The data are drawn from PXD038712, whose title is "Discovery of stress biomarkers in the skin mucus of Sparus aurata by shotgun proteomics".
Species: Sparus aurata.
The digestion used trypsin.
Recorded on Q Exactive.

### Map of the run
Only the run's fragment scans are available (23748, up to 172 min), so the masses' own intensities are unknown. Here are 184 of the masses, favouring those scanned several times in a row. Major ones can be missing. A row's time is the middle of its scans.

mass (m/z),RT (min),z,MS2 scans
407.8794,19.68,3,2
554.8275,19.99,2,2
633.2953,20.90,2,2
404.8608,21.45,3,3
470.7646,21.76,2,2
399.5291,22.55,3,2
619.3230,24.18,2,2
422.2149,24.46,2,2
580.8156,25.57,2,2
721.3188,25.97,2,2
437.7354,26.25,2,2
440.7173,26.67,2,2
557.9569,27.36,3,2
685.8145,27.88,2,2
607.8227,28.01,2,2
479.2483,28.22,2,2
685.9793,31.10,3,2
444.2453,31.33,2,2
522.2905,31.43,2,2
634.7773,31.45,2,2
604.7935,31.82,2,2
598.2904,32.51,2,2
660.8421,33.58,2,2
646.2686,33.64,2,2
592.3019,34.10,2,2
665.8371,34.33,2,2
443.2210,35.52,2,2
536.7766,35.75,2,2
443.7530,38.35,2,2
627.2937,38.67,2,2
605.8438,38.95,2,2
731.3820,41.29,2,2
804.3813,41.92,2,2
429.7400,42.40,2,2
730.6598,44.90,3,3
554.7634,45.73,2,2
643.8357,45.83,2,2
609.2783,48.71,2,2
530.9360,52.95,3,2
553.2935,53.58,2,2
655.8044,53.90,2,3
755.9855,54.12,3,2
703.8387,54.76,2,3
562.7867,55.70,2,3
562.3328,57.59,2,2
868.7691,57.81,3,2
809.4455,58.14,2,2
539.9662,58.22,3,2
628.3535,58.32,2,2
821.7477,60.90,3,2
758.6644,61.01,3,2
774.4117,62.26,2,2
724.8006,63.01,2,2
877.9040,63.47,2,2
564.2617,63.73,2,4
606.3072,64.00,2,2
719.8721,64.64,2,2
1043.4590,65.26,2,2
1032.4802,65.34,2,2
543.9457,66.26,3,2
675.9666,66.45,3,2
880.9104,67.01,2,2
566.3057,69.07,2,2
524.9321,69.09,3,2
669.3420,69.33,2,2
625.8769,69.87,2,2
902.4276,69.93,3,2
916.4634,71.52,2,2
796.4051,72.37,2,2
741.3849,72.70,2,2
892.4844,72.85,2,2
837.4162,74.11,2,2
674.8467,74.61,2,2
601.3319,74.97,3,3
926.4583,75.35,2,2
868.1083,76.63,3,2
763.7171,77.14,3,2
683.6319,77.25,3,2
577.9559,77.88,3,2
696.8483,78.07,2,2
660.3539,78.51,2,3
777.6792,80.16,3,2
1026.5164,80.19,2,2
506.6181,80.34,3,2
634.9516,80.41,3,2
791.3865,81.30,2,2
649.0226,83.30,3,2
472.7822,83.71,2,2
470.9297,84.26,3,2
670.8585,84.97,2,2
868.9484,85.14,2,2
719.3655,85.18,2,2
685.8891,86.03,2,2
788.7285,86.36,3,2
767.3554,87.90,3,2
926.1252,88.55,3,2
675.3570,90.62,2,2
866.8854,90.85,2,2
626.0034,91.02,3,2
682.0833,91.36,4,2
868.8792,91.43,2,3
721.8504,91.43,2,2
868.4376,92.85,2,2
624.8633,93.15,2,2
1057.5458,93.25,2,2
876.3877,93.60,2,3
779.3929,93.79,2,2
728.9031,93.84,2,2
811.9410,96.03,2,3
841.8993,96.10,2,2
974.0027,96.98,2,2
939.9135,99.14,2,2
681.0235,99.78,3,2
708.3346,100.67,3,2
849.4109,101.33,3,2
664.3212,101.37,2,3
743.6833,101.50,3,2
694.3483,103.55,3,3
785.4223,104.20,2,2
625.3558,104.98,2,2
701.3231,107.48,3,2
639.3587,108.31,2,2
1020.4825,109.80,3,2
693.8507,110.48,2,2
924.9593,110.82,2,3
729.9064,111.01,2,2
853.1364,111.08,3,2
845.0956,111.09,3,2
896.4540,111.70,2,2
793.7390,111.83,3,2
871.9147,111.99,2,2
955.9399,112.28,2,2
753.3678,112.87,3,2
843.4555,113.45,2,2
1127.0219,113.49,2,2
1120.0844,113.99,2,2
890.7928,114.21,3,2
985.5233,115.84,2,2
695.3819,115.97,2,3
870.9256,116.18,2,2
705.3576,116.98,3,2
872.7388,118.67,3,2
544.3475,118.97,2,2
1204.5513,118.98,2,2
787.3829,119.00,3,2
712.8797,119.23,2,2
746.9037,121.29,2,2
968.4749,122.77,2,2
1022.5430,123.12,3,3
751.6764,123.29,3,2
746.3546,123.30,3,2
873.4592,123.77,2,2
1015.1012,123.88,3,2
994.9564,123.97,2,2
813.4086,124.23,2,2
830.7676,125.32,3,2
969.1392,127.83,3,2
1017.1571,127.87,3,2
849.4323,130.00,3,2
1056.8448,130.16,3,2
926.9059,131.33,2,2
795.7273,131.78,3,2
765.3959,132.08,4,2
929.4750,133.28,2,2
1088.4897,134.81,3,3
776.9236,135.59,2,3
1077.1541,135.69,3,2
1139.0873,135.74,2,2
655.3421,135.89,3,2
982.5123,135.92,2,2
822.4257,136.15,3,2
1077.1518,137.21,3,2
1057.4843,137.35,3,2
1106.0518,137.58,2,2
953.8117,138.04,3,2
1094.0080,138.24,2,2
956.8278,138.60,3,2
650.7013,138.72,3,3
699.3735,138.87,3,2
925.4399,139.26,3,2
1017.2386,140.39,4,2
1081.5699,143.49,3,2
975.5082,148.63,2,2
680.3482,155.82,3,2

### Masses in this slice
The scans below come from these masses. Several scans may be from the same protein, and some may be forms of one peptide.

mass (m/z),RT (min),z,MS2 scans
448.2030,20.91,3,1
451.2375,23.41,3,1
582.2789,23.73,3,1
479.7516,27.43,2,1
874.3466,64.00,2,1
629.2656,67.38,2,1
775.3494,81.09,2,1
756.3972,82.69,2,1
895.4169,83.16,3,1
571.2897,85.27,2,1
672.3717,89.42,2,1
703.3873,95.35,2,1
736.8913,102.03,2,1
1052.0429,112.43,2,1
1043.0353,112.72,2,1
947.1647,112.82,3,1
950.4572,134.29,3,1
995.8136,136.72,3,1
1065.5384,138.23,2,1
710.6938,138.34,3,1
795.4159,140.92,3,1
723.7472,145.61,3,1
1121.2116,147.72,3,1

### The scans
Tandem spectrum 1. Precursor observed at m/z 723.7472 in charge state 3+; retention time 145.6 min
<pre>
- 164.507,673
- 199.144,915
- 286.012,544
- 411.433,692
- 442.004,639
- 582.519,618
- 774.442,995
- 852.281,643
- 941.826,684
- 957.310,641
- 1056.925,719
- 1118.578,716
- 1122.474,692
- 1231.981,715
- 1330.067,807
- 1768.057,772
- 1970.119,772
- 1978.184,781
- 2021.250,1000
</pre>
Interpreted peaks:
774.442	y7
199.144	b2 +VV
Plausible peptides: {"VVVFPSSAELGPVLAQLVTSR": "60%"}

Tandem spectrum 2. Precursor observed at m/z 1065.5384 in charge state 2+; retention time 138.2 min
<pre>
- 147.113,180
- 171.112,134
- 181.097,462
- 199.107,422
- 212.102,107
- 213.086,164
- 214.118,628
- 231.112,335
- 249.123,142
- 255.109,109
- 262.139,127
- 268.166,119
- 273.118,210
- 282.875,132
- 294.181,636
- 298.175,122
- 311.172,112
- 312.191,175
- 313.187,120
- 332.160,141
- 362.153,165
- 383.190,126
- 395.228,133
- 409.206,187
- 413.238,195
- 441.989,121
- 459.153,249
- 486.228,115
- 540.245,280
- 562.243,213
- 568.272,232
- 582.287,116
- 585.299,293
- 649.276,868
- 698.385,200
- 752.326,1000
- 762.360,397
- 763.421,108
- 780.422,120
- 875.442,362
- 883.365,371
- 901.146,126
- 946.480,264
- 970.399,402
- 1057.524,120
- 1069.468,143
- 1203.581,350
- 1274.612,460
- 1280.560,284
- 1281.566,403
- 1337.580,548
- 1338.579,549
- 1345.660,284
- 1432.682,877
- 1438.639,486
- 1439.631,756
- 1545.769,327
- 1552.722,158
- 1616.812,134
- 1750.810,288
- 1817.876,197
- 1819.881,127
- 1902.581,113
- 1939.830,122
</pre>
Interpreted peaks:
147.113	y1 +K
262.139	y2 +D
562.243	y5 +GNE
649.276	y6 +S
762.360	y7 +L
875.442	y8 +L
946.480	y9 +A
1203.581	y11 +EQ
1274.612	y12 +A
1345.660	y13 +A
1432.682	y14 +S
1545.769	y15 +L
1616.812	y16 +A
1817.876	y18 +SN
214.118	b2 +VN
313.187	b3 +V
585.299	b6 +SNA
698.385	b7 +L
1057.524	y10-17
383.190	b4-17
568.272	b6-17
255.109	int. SNA-18
273.118	int. SNA
Plausible peptides: {"VNVSNALSAAEQALLSGNEDK": "99%"}

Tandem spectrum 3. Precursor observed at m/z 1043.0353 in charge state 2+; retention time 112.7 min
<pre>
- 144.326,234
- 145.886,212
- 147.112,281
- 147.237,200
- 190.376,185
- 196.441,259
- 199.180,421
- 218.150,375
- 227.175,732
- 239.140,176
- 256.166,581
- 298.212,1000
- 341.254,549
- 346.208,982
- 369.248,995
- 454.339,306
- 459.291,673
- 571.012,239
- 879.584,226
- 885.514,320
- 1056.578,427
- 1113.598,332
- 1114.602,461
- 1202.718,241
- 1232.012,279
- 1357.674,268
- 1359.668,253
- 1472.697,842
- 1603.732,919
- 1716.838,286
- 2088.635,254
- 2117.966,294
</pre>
Interpreted peaks:
147.112	y1 +K
218.150	y2 +A
346.208	y4 +GA
459.291	y5 +L
885.514	y9
1056.578	y11 +GN
1113.598	y12 +G
1357.674	y14 +DE
1472.697	y15 +D
1603.732	y16 +M
227.175	b2 +LL
298.212	b3 +A
369.248	b4 +A
199.180	a2
341.254	a4
256.166	int. LAA
Plausible peptides: {"LLAALMDDEGGNGQQLLGAAK": "99%"}

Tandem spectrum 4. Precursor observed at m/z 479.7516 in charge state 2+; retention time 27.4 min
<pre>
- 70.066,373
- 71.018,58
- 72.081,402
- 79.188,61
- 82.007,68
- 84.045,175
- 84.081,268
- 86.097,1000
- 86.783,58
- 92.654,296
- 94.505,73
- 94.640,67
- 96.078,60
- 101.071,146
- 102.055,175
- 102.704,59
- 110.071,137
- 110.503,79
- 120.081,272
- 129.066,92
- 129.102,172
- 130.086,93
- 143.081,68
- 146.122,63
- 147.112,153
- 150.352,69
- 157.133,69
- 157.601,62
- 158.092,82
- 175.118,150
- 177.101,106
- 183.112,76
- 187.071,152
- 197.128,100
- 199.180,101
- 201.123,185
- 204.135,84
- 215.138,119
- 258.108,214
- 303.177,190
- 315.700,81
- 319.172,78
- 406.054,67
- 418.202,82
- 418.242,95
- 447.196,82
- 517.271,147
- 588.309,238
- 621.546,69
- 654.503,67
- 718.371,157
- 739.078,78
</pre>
Interpreted peaks:
175.118	y1 +R
303.177	y3 +AG
418.202	y4 +D
517.271	y5 +V
588.309	y6 +A
129.066	b2 +AG
258.108	b3 +E
158.092	y1-17
101.071	a2
72.081	immonium V
84.045	immonium E-18
86.097	immonium L/I
102.055	immonium E
Plausible peptides: {"AGELAVDAGR": "99%"}

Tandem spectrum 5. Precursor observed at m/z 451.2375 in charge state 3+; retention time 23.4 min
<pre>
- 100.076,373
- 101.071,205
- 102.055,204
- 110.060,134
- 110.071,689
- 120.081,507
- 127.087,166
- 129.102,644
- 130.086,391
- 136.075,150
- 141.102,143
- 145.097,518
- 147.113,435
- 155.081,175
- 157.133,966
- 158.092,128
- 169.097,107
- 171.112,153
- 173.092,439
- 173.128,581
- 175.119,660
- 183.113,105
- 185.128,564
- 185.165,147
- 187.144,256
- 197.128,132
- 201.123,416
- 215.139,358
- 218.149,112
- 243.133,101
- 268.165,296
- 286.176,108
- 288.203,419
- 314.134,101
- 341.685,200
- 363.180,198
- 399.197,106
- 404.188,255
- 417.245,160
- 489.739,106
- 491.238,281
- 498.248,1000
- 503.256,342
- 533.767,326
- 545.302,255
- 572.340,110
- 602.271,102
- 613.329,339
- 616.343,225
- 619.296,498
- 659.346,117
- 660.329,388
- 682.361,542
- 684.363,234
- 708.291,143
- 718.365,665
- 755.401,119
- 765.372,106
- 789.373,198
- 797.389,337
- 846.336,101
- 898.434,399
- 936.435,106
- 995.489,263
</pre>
Interpreted peaks:
175.119	y1 +R
288.203	y2 +I
417.245	y3 +E
545.302	y4 +Q
682.361	y5 +H
341.685	y5^2
797.389	y6 +D
399.197	y6^2
898.434	y7 +T
995.489	y8 +P
498.248	y8^2
533.767	y9^2 +A
173.092	b2 +AT
286.176	b3 +L
158.092	y1-17
489.739	y8-17^2
155.081	b2-18
268.165	b3-18
145.097	a2
314.134	int. PTD
708.291	int. PTDHQE
101.071	immonium Q
102.055	immonium E
110.071	immonium H
Plausible peptides: {"ATLAPTDHQEIR": "99%"}

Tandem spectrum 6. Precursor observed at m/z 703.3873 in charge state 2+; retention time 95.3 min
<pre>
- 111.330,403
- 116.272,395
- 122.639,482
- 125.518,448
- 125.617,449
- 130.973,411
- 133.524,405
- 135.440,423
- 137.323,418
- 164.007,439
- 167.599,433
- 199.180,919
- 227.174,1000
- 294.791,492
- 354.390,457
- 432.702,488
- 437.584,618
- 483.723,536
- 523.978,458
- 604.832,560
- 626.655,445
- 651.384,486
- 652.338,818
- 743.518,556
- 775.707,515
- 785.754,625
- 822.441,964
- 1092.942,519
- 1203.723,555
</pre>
Interpreted peaks:
652.338	y5
822.441	y7 +GL
227.174	b2 +LL
199.180	a2
Plausible peptides: {"LLEVEGLYSQVR": "90%"}

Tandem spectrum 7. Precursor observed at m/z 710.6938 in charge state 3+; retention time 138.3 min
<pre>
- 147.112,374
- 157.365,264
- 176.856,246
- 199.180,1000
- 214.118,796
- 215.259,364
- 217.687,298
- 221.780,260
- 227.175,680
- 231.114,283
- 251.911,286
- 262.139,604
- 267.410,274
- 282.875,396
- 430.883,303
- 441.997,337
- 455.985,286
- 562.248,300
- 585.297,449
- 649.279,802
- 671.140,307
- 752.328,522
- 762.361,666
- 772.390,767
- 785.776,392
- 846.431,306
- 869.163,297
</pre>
Same neutral mass as scan 2, in a different charge state and at about the same time. The peaks in common include scan 2's b2, b6, y1, y2, y5, y6 and y7.
Interpreted peaks:
147.112	y1 +K
262.139	y2 +D
562.248	y5 +GNE
649.279	y6 +S
762.361	y7 +L
214.118	b2 +VN
585.297	b6
Plausible peptides: {"VNVSNALSAAEQALLSGNEDK": "90%"}

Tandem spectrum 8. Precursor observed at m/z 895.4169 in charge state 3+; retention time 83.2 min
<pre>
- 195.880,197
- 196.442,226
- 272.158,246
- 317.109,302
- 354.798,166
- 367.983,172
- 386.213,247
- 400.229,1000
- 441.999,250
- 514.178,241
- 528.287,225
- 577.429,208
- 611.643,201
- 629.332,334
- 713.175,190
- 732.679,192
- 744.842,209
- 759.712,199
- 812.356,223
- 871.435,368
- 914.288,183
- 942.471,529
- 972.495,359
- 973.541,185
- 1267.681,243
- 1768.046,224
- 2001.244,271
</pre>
Interpreted peaks:
400.229	y3 +PQR
528.287	y4 +Q
629.332	y5 +T
871.435	y7 +NQ
942.471	y8 +A
317.109	b3 +SDN
272.158	int. ASL
514.178	int. PDDDA
Plausible peptides: {"SDNVSLPDDDASLAAGDVANQTQPQR": "60%"}

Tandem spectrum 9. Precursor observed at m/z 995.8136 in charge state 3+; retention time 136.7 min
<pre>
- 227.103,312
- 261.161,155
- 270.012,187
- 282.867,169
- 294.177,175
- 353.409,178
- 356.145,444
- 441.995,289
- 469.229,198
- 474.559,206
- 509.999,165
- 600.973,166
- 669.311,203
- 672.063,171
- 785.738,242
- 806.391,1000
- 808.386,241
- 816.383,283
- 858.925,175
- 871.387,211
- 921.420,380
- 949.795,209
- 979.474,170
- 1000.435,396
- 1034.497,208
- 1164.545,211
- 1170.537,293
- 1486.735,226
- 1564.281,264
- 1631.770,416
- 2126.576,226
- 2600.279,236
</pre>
Interpreted peaks:
806.391	y7
921.420	y8 +D
1034.497	y9 +L
1631.770	y14
816.383	y14^2
871.387	b10
1000.435	b11 +E
1170.537	b13 +VA
356.145	int. PEE
469.229	int. PEEL
Plausible peptides: {"AGGGQESQGVEVALAPEELELDPMAMTQK": "90%"}

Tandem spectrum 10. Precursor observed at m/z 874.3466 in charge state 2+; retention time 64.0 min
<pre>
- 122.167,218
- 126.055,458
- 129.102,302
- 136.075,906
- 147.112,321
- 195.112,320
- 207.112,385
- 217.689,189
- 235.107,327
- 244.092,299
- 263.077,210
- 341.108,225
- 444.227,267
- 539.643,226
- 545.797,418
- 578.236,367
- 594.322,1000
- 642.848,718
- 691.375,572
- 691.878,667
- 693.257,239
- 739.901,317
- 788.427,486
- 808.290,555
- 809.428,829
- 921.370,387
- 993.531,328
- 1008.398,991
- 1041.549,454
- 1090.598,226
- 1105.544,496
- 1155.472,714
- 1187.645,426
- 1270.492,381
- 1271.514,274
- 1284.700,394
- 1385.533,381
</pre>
Interpreted peaks:
578.236	y4
693.257	y5 +D
808.290	y6 +D
921.370	y7 +L
1008.398	y8 +S
1155.472	y9 +F
1270.492	y10 +D
1385.533	y11 +D
235.107	b2 +YA
207.112	a2
136.075	immonium Y
Plausible peptides: {"YAQDDFSLDDNEC[+57.0215]R": "99%"}

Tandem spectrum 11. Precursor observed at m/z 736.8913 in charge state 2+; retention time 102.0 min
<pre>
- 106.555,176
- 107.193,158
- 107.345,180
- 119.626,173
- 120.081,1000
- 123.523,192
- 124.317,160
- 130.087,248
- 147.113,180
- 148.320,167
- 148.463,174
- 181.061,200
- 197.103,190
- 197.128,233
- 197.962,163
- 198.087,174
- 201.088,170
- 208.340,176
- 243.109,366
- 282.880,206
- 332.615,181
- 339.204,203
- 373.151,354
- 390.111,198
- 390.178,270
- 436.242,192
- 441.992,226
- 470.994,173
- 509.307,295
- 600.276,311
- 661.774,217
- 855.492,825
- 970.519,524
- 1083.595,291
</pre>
Interpreted peaks:
147.113	y1 +K
855.492	y8
970.519	y9 +D
1083.595	y10 +I
243.109	b2 +QN
390.178	b3 +F
130.087	y1-17
373.151	b3-17
600.276	b5-18
201.088	int. AE
339.204	int. PLQ
509.307	int. PLQAV
120.081	immonium F
Plausible peptides: {"QNFIDPLQAVAEK": "90%"}

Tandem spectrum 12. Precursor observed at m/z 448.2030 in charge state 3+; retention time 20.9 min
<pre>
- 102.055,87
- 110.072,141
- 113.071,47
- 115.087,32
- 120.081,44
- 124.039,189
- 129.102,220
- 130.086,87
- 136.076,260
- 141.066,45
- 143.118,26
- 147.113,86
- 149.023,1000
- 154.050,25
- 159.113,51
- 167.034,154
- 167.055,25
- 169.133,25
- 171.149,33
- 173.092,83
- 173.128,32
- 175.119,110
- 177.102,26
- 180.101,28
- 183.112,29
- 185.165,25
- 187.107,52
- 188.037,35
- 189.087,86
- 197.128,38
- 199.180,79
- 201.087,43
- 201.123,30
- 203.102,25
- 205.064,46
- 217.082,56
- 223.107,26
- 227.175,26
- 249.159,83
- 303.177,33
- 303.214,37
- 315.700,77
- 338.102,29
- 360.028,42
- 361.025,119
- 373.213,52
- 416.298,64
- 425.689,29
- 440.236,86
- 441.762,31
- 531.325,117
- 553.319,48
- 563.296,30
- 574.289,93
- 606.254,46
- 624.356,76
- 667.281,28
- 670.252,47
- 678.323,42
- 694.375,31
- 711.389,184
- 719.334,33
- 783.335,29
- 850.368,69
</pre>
Interpreted peaks:
175.119	y1 +R
303.214	y2 +K
563.296	y4 +EM
678.323	y5 +D
850.368	y7 +GD
425.689	y7^2
606.254	y10-18^2
249.159	a2
102.055	immonium E
136.076	immonium Y
Plausible peptides: {"IYSEGDDEMKR": "90%"}
Further peaks fit a co-eluting peptide: GM[+15.9949]GGSNLSAIHQR (3+), giving b2 205.064, y2 303.177, y3 440.236, y4 553.319, y5 624.356, y6 711.389

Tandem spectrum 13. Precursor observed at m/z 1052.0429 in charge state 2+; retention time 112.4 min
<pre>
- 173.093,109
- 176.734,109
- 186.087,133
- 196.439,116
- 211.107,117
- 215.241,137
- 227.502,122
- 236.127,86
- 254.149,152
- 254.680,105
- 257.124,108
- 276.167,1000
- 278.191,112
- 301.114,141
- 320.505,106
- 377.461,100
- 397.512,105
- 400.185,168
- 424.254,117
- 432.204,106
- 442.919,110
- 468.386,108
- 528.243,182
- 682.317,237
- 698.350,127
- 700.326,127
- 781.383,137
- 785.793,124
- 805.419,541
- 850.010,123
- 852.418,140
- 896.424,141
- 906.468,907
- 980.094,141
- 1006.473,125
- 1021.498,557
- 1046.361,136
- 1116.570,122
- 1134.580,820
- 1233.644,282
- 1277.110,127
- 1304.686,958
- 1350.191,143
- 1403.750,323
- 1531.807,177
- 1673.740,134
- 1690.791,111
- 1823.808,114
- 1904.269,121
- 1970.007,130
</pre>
Interpreted peaks:
276.167	y2 +TR
805.419	y7
906.468	y8 +T
1021.498	y9 +D
1134.580	y10 +I
1233.644	y11 +V
1304.686	y12 +A
1403.750	y13 +V
1531.807	y14 +Q
173.093	b2 +AT
700.326	b7
1116.570	y10-18
254.149	b3-18
682.317	b7-18
781.383	b8-18
852.418	b9-18
186.087	int. GQ
257.124	int. QQ
301.114	int. DGQ
400.185	int. VDGQ
Plausible peptides: {"ATVDGQQVAVIDTPGLFDTR": "99%"}

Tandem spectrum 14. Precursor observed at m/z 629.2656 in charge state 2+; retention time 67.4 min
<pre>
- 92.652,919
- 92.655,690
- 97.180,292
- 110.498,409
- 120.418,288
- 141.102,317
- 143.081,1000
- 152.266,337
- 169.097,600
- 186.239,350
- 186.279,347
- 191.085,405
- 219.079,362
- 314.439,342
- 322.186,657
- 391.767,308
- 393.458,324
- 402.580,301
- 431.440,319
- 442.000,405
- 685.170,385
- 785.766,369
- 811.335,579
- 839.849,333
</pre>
Interpreted peaks:
322.186	y2 +FR
811.335	y6
219.079	b2 +SM
191.085	a2
Plausible peptides: {"SMVEC[+57.0215]VDDFR": "90%"}

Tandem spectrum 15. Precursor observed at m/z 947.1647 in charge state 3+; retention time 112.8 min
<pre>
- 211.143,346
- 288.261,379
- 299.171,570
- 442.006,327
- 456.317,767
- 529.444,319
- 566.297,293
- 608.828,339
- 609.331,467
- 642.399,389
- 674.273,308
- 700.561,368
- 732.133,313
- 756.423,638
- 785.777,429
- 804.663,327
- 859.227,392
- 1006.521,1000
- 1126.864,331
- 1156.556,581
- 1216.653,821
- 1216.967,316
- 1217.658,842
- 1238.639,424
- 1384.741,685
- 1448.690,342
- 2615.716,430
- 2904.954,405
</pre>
Interpreted peaks:
456.317	y4
756.423	y7 +N[+0.9840]GQ
1006.521	y9 +SY
1216.653	y11 +PI
608.828	y11^2
1384.741	y13 +PA
299.171	b3 +LGQ
1156.556	b12
211.143	int. PI
609.331	y11^2 13C
1217.658	y11 13C
Plausible peptides: {"LGQLGQGSQTDAVLSPAPISYN[+0.9840]GQPLVK": "80%"}

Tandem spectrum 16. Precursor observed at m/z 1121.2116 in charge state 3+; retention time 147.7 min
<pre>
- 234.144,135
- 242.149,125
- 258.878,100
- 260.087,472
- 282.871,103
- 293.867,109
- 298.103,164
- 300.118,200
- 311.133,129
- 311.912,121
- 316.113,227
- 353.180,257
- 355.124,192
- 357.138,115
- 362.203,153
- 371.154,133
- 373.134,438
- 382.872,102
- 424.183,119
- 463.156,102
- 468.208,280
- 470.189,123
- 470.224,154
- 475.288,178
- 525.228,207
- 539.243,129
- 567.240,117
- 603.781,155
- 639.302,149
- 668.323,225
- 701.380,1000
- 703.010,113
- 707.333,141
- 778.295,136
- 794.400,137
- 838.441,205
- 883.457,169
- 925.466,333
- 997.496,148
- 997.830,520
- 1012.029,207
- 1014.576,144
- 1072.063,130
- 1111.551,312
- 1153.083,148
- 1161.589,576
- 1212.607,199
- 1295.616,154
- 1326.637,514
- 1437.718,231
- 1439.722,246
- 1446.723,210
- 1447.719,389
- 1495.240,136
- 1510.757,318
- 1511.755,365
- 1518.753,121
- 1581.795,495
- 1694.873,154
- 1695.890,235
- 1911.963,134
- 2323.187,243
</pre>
Interpreted peaks:
234.144	y2 +SK
362.203	y3 +Q
475.288	y4 +L
701.380	y6 +PE
838.441	y7 +H
925.466	y8 +S
1111.551	y9 +W
1212.607	y10 +T
1326.637	y11 +N
1439.722	y12 +L
1510.757	y13 +A
1581.795	y14 +A
1694.873	y15 +I
883.457	y16^2 +A
1012.029	y19^2 +LGS
1161.589	y22^2 +PSD
1446.723	y28^2
1495.240	y29^2 +P
316.113	b3 +[+42.0106]-ASD
373.134	b4 +G
470.189	b5 +P
567.240	b6 +P
1153.083	y22-17^2
1437.718	y28-18^2
298.103	b3-18
355.124	b4-18
539.243	a6
242.149	int. LQ
260.087	int. SDG
300.118	int. PSD
353.180	int. PPGT
357.138	int. SDGP
371.154	int. PGTD
468.208	int. PPGTD
470.224	int. PSDLG
1511.755	y13 13C
1695.890	y15 13C
Plausible peptides: {"[+42.0106]-ASDGPPGTDSLPSDLGSAIAALNTWSHPELQSK": "99%"}

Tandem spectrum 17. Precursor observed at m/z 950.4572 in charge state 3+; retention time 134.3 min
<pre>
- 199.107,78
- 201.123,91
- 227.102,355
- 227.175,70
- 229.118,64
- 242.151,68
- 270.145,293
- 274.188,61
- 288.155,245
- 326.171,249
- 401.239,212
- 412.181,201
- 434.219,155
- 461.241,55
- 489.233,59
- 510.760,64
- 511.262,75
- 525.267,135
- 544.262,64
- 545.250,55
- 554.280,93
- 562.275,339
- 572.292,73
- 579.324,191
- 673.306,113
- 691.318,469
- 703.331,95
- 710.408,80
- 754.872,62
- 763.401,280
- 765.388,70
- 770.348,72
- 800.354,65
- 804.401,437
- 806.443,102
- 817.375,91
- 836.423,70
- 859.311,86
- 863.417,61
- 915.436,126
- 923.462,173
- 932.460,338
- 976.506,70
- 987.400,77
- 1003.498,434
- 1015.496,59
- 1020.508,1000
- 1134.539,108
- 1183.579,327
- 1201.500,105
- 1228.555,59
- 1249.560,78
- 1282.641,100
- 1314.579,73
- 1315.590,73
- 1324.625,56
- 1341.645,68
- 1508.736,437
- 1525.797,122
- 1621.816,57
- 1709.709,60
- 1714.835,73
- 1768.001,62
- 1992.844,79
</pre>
Interpreted peaks:
579.324	y4
765.388	y6 +AD
836.423	y7 +A
923.462	y8 +S
1020.508	y9 +P
510.760	y9^2
1183.579	y10 +Y
1282.641	y11 +V
1508.736	y13 +PE
754.872	y13^2
1621.816	y14 +L
201.123	b2 +TV
572.292	b5 +EEL
703.331	b6 +M
817.375	b7 +N
1228.555	b11
1341.645	b12 +L
554.280	b5-18
800.354	b7-17
326.171	int. PEV
412.181	int. PDAQ
489.233	int. PEVY
525.267	int. PDAQL
511.262	y9^2 13C
Plausible peptides: {"TVEELMNPDAQLPEVYPSAADLYQR": "99%"}
Further peaks fit a co-eluting peptide: SSILLDVKPWDDETDMAQLEQC[+57.0215]VR (3+), giving y2 274.188, b3 288.155, b4 401.239, y3 434.219, y4 562.275, y5 691.318, y6 804.401, y7 932.460, y8 1003.498, y9 1134.539, y10 1249.560, y14 1709.709, y16 1992.844

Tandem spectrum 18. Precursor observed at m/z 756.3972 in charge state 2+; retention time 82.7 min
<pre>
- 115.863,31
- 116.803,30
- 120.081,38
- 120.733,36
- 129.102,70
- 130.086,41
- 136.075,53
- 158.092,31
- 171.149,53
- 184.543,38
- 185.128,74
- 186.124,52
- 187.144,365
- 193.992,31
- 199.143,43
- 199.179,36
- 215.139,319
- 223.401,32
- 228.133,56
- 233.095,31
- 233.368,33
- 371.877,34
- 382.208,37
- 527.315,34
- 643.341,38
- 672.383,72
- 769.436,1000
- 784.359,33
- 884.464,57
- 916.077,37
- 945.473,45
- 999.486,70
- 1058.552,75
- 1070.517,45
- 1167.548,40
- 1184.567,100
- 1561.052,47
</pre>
Interpreted peaks:
672.383	y6
769.436	y7 +P
884.464	y8 +D
999.486	y9 +D
1070.517	y10 +A
1184.567	y11 +N
215.139	b2 +TL
158.092	y1-17
1167.548	y11-17
187.144	a2
171.149	int. VV-28
199.143	int. VV
228.133	int. IN
Plausible peptides: {"TLINADDPPMAVVR": "99%"}

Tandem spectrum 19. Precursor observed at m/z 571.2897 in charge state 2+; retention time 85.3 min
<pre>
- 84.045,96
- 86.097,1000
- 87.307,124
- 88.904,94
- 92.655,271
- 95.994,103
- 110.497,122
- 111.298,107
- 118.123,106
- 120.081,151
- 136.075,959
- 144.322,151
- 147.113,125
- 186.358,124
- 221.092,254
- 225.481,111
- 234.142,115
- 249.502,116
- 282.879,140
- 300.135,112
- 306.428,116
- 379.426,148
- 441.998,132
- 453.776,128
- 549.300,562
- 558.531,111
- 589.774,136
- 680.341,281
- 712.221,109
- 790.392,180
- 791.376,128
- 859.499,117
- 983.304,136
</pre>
Interpreted peaks:
147.113	y1 +K
234.142	y2 +S
549.300	y5 +PAF
680.341	y6 +M
221.092	b2 +YG
790.392	y7-18
791.376	y7-17
300.135	int. MPA
84.045	immonium Q-17
86.097	immonium L/I
120.081	immonium F
136.075	immonium Y
Plausible peptides: {"YGIQMPAFSK": "99%"}

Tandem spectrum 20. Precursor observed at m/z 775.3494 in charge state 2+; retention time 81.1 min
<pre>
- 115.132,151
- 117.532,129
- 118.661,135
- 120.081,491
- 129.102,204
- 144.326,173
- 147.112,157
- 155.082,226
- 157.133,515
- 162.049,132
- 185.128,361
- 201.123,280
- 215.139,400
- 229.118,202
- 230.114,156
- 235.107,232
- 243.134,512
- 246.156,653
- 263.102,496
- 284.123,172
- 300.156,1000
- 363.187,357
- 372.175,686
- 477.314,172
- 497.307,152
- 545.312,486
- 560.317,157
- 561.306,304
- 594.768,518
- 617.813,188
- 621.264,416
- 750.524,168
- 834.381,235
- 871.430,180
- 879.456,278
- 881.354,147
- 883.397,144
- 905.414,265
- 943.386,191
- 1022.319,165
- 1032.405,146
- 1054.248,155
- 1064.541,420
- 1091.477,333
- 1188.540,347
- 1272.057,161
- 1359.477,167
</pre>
Interpreted peaks:
246.156	y2 +AR
621.264	y5 +EMD
834.381	y7 +NV
905.414	y8 +A
1091.477	y10 +GE
1188.540	y11 +P
594.768	y11^2
263.102	b2 +FD
235.107	a2
284.123	int. PGE
120.081	immonium F
Plausible peptides: {"FDVPGEANVEMDAR": "99%"}

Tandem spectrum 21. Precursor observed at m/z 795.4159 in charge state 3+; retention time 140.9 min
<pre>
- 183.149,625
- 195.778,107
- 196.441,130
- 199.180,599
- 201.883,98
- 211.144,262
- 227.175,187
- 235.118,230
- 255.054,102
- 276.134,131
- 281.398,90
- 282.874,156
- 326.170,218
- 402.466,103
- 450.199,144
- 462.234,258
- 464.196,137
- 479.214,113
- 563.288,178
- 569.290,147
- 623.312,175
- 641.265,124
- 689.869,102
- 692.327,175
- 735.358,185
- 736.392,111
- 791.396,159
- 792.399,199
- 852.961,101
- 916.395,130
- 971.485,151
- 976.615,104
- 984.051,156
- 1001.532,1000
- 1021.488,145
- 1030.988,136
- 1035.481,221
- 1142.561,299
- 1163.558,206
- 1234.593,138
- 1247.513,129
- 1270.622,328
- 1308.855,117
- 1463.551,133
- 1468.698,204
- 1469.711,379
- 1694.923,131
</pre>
Interpreted peaks:
450.199	y4
563.288	y5 +I
692.327	y6 +E
791.396	y7 +V
1001.532	y9 +PL
227.175	b2 +LL
623.312	b6
736.392	b7 +L
1142.561	b10 +MFQ
1270.622	b11 +Q
199.180	a2
Plausible peptides: {"LLSDGHLMFQQIPLVEIDGMK": "99%"}

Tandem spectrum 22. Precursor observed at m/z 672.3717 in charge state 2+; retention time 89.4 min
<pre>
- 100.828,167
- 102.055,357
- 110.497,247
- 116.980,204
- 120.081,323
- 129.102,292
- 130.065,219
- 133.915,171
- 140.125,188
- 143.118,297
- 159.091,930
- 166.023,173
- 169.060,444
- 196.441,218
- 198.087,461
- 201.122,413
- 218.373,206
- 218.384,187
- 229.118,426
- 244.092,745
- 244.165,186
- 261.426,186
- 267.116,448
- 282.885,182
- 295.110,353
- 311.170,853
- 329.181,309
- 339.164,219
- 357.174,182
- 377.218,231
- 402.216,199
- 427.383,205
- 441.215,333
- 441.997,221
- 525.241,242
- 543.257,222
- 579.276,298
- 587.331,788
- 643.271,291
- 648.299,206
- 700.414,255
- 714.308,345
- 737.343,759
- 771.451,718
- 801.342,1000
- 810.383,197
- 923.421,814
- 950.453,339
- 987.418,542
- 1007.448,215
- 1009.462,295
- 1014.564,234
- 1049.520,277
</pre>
Interpreted peaks:
587.331	y5
700.414	y6 +L
771.451	y7 +A
1014.564	y10 +GSV
229.118	b2 +VE
402.216	y3-17
201.122	a2
102.055	immonium E
Plausible peptides: {"VETGSVALPAIMR": "90%"}

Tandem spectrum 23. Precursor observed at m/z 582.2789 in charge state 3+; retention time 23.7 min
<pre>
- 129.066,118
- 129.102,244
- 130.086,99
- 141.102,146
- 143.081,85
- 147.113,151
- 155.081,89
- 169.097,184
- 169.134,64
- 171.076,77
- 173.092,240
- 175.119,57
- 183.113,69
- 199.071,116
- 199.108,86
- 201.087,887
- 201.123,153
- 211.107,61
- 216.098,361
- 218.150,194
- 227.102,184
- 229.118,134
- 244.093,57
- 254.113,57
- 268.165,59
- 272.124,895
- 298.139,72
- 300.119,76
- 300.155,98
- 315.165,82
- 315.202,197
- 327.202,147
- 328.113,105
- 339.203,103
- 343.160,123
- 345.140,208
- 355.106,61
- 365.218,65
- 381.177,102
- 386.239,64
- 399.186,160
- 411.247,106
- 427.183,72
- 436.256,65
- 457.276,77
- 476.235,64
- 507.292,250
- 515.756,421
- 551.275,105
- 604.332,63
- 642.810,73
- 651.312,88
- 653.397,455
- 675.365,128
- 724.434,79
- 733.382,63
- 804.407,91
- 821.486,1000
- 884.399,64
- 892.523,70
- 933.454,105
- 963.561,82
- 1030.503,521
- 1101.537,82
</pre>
Interpreted peaks: no assignments
Plausible peptides: unassigned

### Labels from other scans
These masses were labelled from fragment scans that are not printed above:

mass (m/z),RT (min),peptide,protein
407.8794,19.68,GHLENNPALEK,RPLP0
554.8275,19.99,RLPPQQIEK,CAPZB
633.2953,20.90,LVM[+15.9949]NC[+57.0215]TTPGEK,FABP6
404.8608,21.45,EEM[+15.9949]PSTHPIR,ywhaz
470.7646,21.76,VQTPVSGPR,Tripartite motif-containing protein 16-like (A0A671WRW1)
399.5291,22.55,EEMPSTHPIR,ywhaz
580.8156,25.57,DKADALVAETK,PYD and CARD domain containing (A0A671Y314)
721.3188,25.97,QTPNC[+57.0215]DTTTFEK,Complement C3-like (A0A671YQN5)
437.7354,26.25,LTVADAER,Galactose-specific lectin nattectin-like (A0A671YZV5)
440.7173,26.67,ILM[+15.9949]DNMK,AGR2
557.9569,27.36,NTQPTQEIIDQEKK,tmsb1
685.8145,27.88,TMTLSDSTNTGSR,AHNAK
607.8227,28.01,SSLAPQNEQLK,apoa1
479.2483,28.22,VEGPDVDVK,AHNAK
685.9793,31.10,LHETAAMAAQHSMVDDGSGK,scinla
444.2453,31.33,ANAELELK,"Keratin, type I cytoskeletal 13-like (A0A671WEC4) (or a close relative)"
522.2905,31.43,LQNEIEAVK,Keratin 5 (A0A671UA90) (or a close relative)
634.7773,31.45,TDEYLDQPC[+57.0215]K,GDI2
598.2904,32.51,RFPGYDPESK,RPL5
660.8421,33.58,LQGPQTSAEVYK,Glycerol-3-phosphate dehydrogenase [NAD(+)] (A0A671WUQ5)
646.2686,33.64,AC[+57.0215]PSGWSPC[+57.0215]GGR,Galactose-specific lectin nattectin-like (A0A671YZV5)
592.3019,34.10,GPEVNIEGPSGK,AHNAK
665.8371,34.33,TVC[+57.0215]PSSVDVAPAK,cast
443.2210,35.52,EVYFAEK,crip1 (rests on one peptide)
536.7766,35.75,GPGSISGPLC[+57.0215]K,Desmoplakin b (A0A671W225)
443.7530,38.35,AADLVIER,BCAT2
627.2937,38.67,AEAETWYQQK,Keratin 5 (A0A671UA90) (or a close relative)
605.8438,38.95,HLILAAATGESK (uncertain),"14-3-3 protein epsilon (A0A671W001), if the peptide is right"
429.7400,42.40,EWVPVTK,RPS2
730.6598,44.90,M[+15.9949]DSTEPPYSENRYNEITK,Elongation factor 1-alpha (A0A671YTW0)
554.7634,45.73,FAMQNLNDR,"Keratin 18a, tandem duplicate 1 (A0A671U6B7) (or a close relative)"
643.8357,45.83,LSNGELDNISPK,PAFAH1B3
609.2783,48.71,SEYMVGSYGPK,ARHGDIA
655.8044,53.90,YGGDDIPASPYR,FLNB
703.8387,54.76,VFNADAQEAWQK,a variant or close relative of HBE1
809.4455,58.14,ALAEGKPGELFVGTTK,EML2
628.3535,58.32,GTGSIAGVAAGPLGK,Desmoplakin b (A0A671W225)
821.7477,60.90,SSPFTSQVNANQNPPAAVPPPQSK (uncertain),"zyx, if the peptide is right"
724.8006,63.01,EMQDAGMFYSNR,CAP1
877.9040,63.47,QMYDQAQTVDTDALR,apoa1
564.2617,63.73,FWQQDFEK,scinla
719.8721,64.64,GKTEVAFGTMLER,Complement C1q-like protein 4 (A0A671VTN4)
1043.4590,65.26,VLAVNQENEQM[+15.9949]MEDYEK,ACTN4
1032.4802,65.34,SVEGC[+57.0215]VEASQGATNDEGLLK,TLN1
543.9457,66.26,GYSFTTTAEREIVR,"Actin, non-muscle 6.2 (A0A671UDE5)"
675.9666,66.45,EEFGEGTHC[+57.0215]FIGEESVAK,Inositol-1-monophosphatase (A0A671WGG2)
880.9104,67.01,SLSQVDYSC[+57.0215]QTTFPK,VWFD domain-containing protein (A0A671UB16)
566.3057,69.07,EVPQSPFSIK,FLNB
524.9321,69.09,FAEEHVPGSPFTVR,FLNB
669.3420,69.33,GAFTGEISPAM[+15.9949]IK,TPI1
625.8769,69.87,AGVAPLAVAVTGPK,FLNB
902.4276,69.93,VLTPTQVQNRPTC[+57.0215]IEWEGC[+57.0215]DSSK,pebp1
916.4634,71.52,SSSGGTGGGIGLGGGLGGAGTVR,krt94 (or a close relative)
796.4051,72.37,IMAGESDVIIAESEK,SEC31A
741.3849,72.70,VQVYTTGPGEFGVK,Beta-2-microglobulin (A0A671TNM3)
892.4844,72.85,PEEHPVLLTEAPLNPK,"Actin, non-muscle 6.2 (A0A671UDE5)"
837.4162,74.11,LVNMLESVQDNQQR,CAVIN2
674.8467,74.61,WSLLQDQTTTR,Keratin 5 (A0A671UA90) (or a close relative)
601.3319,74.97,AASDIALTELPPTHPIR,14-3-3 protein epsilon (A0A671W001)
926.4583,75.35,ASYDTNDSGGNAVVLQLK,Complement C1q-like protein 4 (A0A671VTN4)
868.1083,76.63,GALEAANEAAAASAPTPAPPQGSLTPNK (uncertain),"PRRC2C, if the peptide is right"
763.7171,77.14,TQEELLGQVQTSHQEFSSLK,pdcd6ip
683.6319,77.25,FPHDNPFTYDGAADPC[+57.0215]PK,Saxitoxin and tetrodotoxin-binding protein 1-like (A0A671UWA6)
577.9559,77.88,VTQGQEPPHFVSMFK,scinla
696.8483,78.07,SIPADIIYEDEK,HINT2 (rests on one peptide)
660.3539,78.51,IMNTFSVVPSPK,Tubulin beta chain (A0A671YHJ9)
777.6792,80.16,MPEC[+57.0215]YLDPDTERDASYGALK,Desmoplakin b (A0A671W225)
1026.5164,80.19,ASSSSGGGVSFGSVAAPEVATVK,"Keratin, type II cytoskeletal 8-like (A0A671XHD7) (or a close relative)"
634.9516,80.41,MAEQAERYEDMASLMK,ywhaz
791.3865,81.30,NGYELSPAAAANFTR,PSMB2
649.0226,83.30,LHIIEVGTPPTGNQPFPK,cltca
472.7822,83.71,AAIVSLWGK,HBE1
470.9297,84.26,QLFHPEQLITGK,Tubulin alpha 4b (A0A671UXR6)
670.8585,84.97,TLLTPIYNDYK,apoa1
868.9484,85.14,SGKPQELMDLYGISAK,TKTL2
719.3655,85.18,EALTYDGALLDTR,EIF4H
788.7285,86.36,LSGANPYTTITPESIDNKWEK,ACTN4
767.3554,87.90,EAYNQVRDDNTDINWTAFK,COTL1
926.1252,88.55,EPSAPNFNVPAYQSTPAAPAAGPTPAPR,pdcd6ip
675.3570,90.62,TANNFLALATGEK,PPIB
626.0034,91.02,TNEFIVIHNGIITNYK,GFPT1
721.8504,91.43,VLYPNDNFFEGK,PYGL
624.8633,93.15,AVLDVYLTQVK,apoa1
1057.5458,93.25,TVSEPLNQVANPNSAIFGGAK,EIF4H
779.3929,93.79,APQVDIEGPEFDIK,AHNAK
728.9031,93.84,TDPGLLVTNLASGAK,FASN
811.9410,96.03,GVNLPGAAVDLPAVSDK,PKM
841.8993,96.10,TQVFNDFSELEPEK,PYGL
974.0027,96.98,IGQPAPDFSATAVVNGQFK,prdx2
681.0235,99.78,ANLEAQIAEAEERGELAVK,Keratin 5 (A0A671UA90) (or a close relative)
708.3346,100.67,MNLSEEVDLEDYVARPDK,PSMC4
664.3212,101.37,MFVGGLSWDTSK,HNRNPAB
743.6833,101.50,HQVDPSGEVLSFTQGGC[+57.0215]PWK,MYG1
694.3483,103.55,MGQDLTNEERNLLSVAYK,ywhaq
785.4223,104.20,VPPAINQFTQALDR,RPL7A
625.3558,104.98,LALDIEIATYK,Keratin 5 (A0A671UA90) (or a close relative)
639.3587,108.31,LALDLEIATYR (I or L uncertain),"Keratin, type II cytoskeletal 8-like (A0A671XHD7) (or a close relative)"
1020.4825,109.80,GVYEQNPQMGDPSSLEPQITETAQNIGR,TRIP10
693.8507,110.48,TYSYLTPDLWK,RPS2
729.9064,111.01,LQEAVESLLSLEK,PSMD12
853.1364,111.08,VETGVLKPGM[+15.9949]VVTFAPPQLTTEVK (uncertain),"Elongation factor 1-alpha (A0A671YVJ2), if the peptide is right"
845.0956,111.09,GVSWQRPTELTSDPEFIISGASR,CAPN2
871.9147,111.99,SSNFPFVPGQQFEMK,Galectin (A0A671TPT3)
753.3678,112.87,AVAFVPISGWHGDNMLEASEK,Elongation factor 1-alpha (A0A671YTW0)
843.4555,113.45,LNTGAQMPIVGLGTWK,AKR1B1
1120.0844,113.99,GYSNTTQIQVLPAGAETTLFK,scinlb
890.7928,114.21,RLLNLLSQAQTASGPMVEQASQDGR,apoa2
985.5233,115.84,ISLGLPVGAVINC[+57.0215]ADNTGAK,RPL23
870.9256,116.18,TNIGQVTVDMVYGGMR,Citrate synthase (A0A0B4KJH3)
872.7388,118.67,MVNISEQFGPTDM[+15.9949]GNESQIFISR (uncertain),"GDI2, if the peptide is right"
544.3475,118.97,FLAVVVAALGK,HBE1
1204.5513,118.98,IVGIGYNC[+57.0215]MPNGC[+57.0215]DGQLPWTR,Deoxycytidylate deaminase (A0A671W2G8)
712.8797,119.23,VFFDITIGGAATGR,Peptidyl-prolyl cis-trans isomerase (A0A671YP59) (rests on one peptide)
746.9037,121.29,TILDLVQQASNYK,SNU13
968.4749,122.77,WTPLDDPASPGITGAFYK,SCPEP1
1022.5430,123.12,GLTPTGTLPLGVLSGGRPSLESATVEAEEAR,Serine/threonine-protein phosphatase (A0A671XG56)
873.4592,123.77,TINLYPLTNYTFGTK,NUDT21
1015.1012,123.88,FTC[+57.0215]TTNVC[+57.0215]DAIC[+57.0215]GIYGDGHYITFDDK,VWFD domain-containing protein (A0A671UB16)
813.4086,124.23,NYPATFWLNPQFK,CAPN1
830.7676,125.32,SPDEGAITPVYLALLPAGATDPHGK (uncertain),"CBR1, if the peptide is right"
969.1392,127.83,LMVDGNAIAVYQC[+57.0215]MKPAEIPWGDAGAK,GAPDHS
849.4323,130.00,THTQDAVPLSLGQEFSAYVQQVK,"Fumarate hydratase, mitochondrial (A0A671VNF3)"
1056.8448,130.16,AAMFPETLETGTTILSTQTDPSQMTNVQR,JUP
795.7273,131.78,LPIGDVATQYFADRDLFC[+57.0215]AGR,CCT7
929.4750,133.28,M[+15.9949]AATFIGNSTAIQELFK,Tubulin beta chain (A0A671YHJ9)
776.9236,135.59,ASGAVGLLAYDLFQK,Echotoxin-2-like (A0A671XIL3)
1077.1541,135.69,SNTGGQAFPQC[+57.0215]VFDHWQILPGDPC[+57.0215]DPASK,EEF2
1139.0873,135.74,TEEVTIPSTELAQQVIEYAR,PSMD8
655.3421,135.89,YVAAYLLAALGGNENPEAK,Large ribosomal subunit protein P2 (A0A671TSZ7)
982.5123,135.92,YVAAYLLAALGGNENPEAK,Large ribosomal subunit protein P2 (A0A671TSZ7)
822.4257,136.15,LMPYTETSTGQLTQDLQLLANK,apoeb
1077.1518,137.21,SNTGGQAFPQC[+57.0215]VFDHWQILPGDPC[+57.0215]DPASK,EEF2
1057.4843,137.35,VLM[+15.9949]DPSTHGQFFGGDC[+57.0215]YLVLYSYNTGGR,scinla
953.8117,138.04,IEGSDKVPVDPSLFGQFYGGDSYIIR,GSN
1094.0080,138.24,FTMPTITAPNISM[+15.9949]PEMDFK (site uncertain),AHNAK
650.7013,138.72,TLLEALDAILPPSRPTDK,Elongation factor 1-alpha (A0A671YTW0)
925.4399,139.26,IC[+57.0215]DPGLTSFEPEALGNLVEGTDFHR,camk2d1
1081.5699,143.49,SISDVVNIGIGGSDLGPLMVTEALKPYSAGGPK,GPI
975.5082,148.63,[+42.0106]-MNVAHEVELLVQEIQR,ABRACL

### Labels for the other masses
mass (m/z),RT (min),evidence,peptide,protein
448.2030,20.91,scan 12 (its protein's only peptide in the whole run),IYSEGDDEMKR,CACYBP (rests on one peptide)
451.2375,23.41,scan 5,ATLAPTDHQEIR,DENND4C
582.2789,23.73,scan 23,not assigned,-
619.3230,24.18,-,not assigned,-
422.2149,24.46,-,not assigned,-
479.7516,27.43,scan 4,AGELAVDAGR,GTPase IMAP family member 4-like (A0A671XD59)
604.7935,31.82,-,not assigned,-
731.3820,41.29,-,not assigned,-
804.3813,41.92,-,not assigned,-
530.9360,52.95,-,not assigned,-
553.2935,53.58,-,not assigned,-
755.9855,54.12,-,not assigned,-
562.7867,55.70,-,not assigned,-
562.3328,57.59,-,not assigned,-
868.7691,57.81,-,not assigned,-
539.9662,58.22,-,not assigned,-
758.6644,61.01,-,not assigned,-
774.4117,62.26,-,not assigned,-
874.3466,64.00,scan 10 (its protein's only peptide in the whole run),YAQDDFSLDDNEC[+57.0215]R,dcx (rests on one peptide)
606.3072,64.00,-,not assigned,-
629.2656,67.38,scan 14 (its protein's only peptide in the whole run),SMVEC[+57.0215]VDDFR,SEC23IP (rests on one peptide)
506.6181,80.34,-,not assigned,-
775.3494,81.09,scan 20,FDVPGEANVEMDAR,IQGAP1
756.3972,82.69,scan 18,TLINADDPPMAVVR,IQGAP1
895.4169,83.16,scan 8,SDNVSLPDDDASLAAGDVANQTQPQR (uncertain),"DENND4C, if the peptide is right"
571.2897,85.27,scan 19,YGIQMPAFSK,IQGAP1
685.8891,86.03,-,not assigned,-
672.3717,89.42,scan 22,VETGSVALPAIMR,TLN1
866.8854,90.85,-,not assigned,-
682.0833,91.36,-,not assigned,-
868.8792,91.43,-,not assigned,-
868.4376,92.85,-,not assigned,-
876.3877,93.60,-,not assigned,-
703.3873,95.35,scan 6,LLEVEGLYSQVR,NUP205
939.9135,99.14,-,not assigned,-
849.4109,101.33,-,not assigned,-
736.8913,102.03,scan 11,QNFIDPLQAVAEK,SH3GL1
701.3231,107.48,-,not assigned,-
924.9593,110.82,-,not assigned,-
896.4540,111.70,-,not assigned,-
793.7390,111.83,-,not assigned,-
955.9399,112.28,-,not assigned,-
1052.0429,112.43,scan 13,ATVDGQQVAVIDTPGLFDTR,GTPase IMAP family member 4-like (A0A671XD59)
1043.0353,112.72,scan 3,LLAALMDDEGGNGQQLLGAAK,TLN1
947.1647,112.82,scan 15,LGQLGQGSQTDAVLSPAPISYN[+0.9840]GQPLVK (uncertain),"RCC2, if the peptide is right"
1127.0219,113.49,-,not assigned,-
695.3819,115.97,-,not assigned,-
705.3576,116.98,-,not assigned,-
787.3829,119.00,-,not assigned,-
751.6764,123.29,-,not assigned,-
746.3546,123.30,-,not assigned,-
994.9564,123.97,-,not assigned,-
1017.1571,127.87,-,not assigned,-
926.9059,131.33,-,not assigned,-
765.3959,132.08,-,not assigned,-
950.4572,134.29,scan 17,TVEELMNPDAQLPEVYPSAADLYQR,IQGAP1
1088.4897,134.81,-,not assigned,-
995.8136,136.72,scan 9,AGGGQESQGVEVALAPEELELDPMAMTQK,SF3B2
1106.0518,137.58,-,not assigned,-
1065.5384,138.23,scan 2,VNVSNALSAAEQALLSGNEDK,IQGAP1
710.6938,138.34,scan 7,VNVSNALSAAEQALLSGNEDK,IQGAP1
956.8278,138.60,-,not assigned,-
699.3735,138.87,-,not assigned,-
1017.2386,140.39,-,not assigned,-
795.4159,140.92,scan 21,LLSDGHLMFQQIPLVEIDGMK,a variant or close relative of GST3
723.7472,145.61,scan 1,VVVFPSSAELGPVLAQLVTSR (uncertain),"PGLS, if the peptide is right"
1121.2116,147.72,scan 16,[+42.0106]-ASDGPPGTDSLPSDLGSAIAALNTWSHPELQSK,SF3B2
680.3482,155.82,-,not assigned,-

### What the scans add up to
- Scans 2, 7, 17, 18, 19 and 20: 5 peptides of IQ motif containing GTPase activating protein 1 (IQGAP1, A0A671W1W4). These scans cover residues 190-199, 302-322, 404-428, 854-867 and 1366-1379 of its 1653 residues.
- Scans 3 and 22: 2 peptides of Talin 1 (TLN1, A0A671YKR0). These scans cover residues 449-461 and 600-620 of its 2545 residues.
- Scans 4 and 13: 2 peptides of GTPase IMAP family member 4-like (LOC115595766, A0A671XD59). These scans cover residues 128-147 and 418-427 of its 446 residues.
- Scans 9 and 16: 2 peptides of Splicing factor 3b, subunit 2 (SF3B2, A0A671VAC5). These scans cover residues 2-34 and 803-831 of its 883 residues.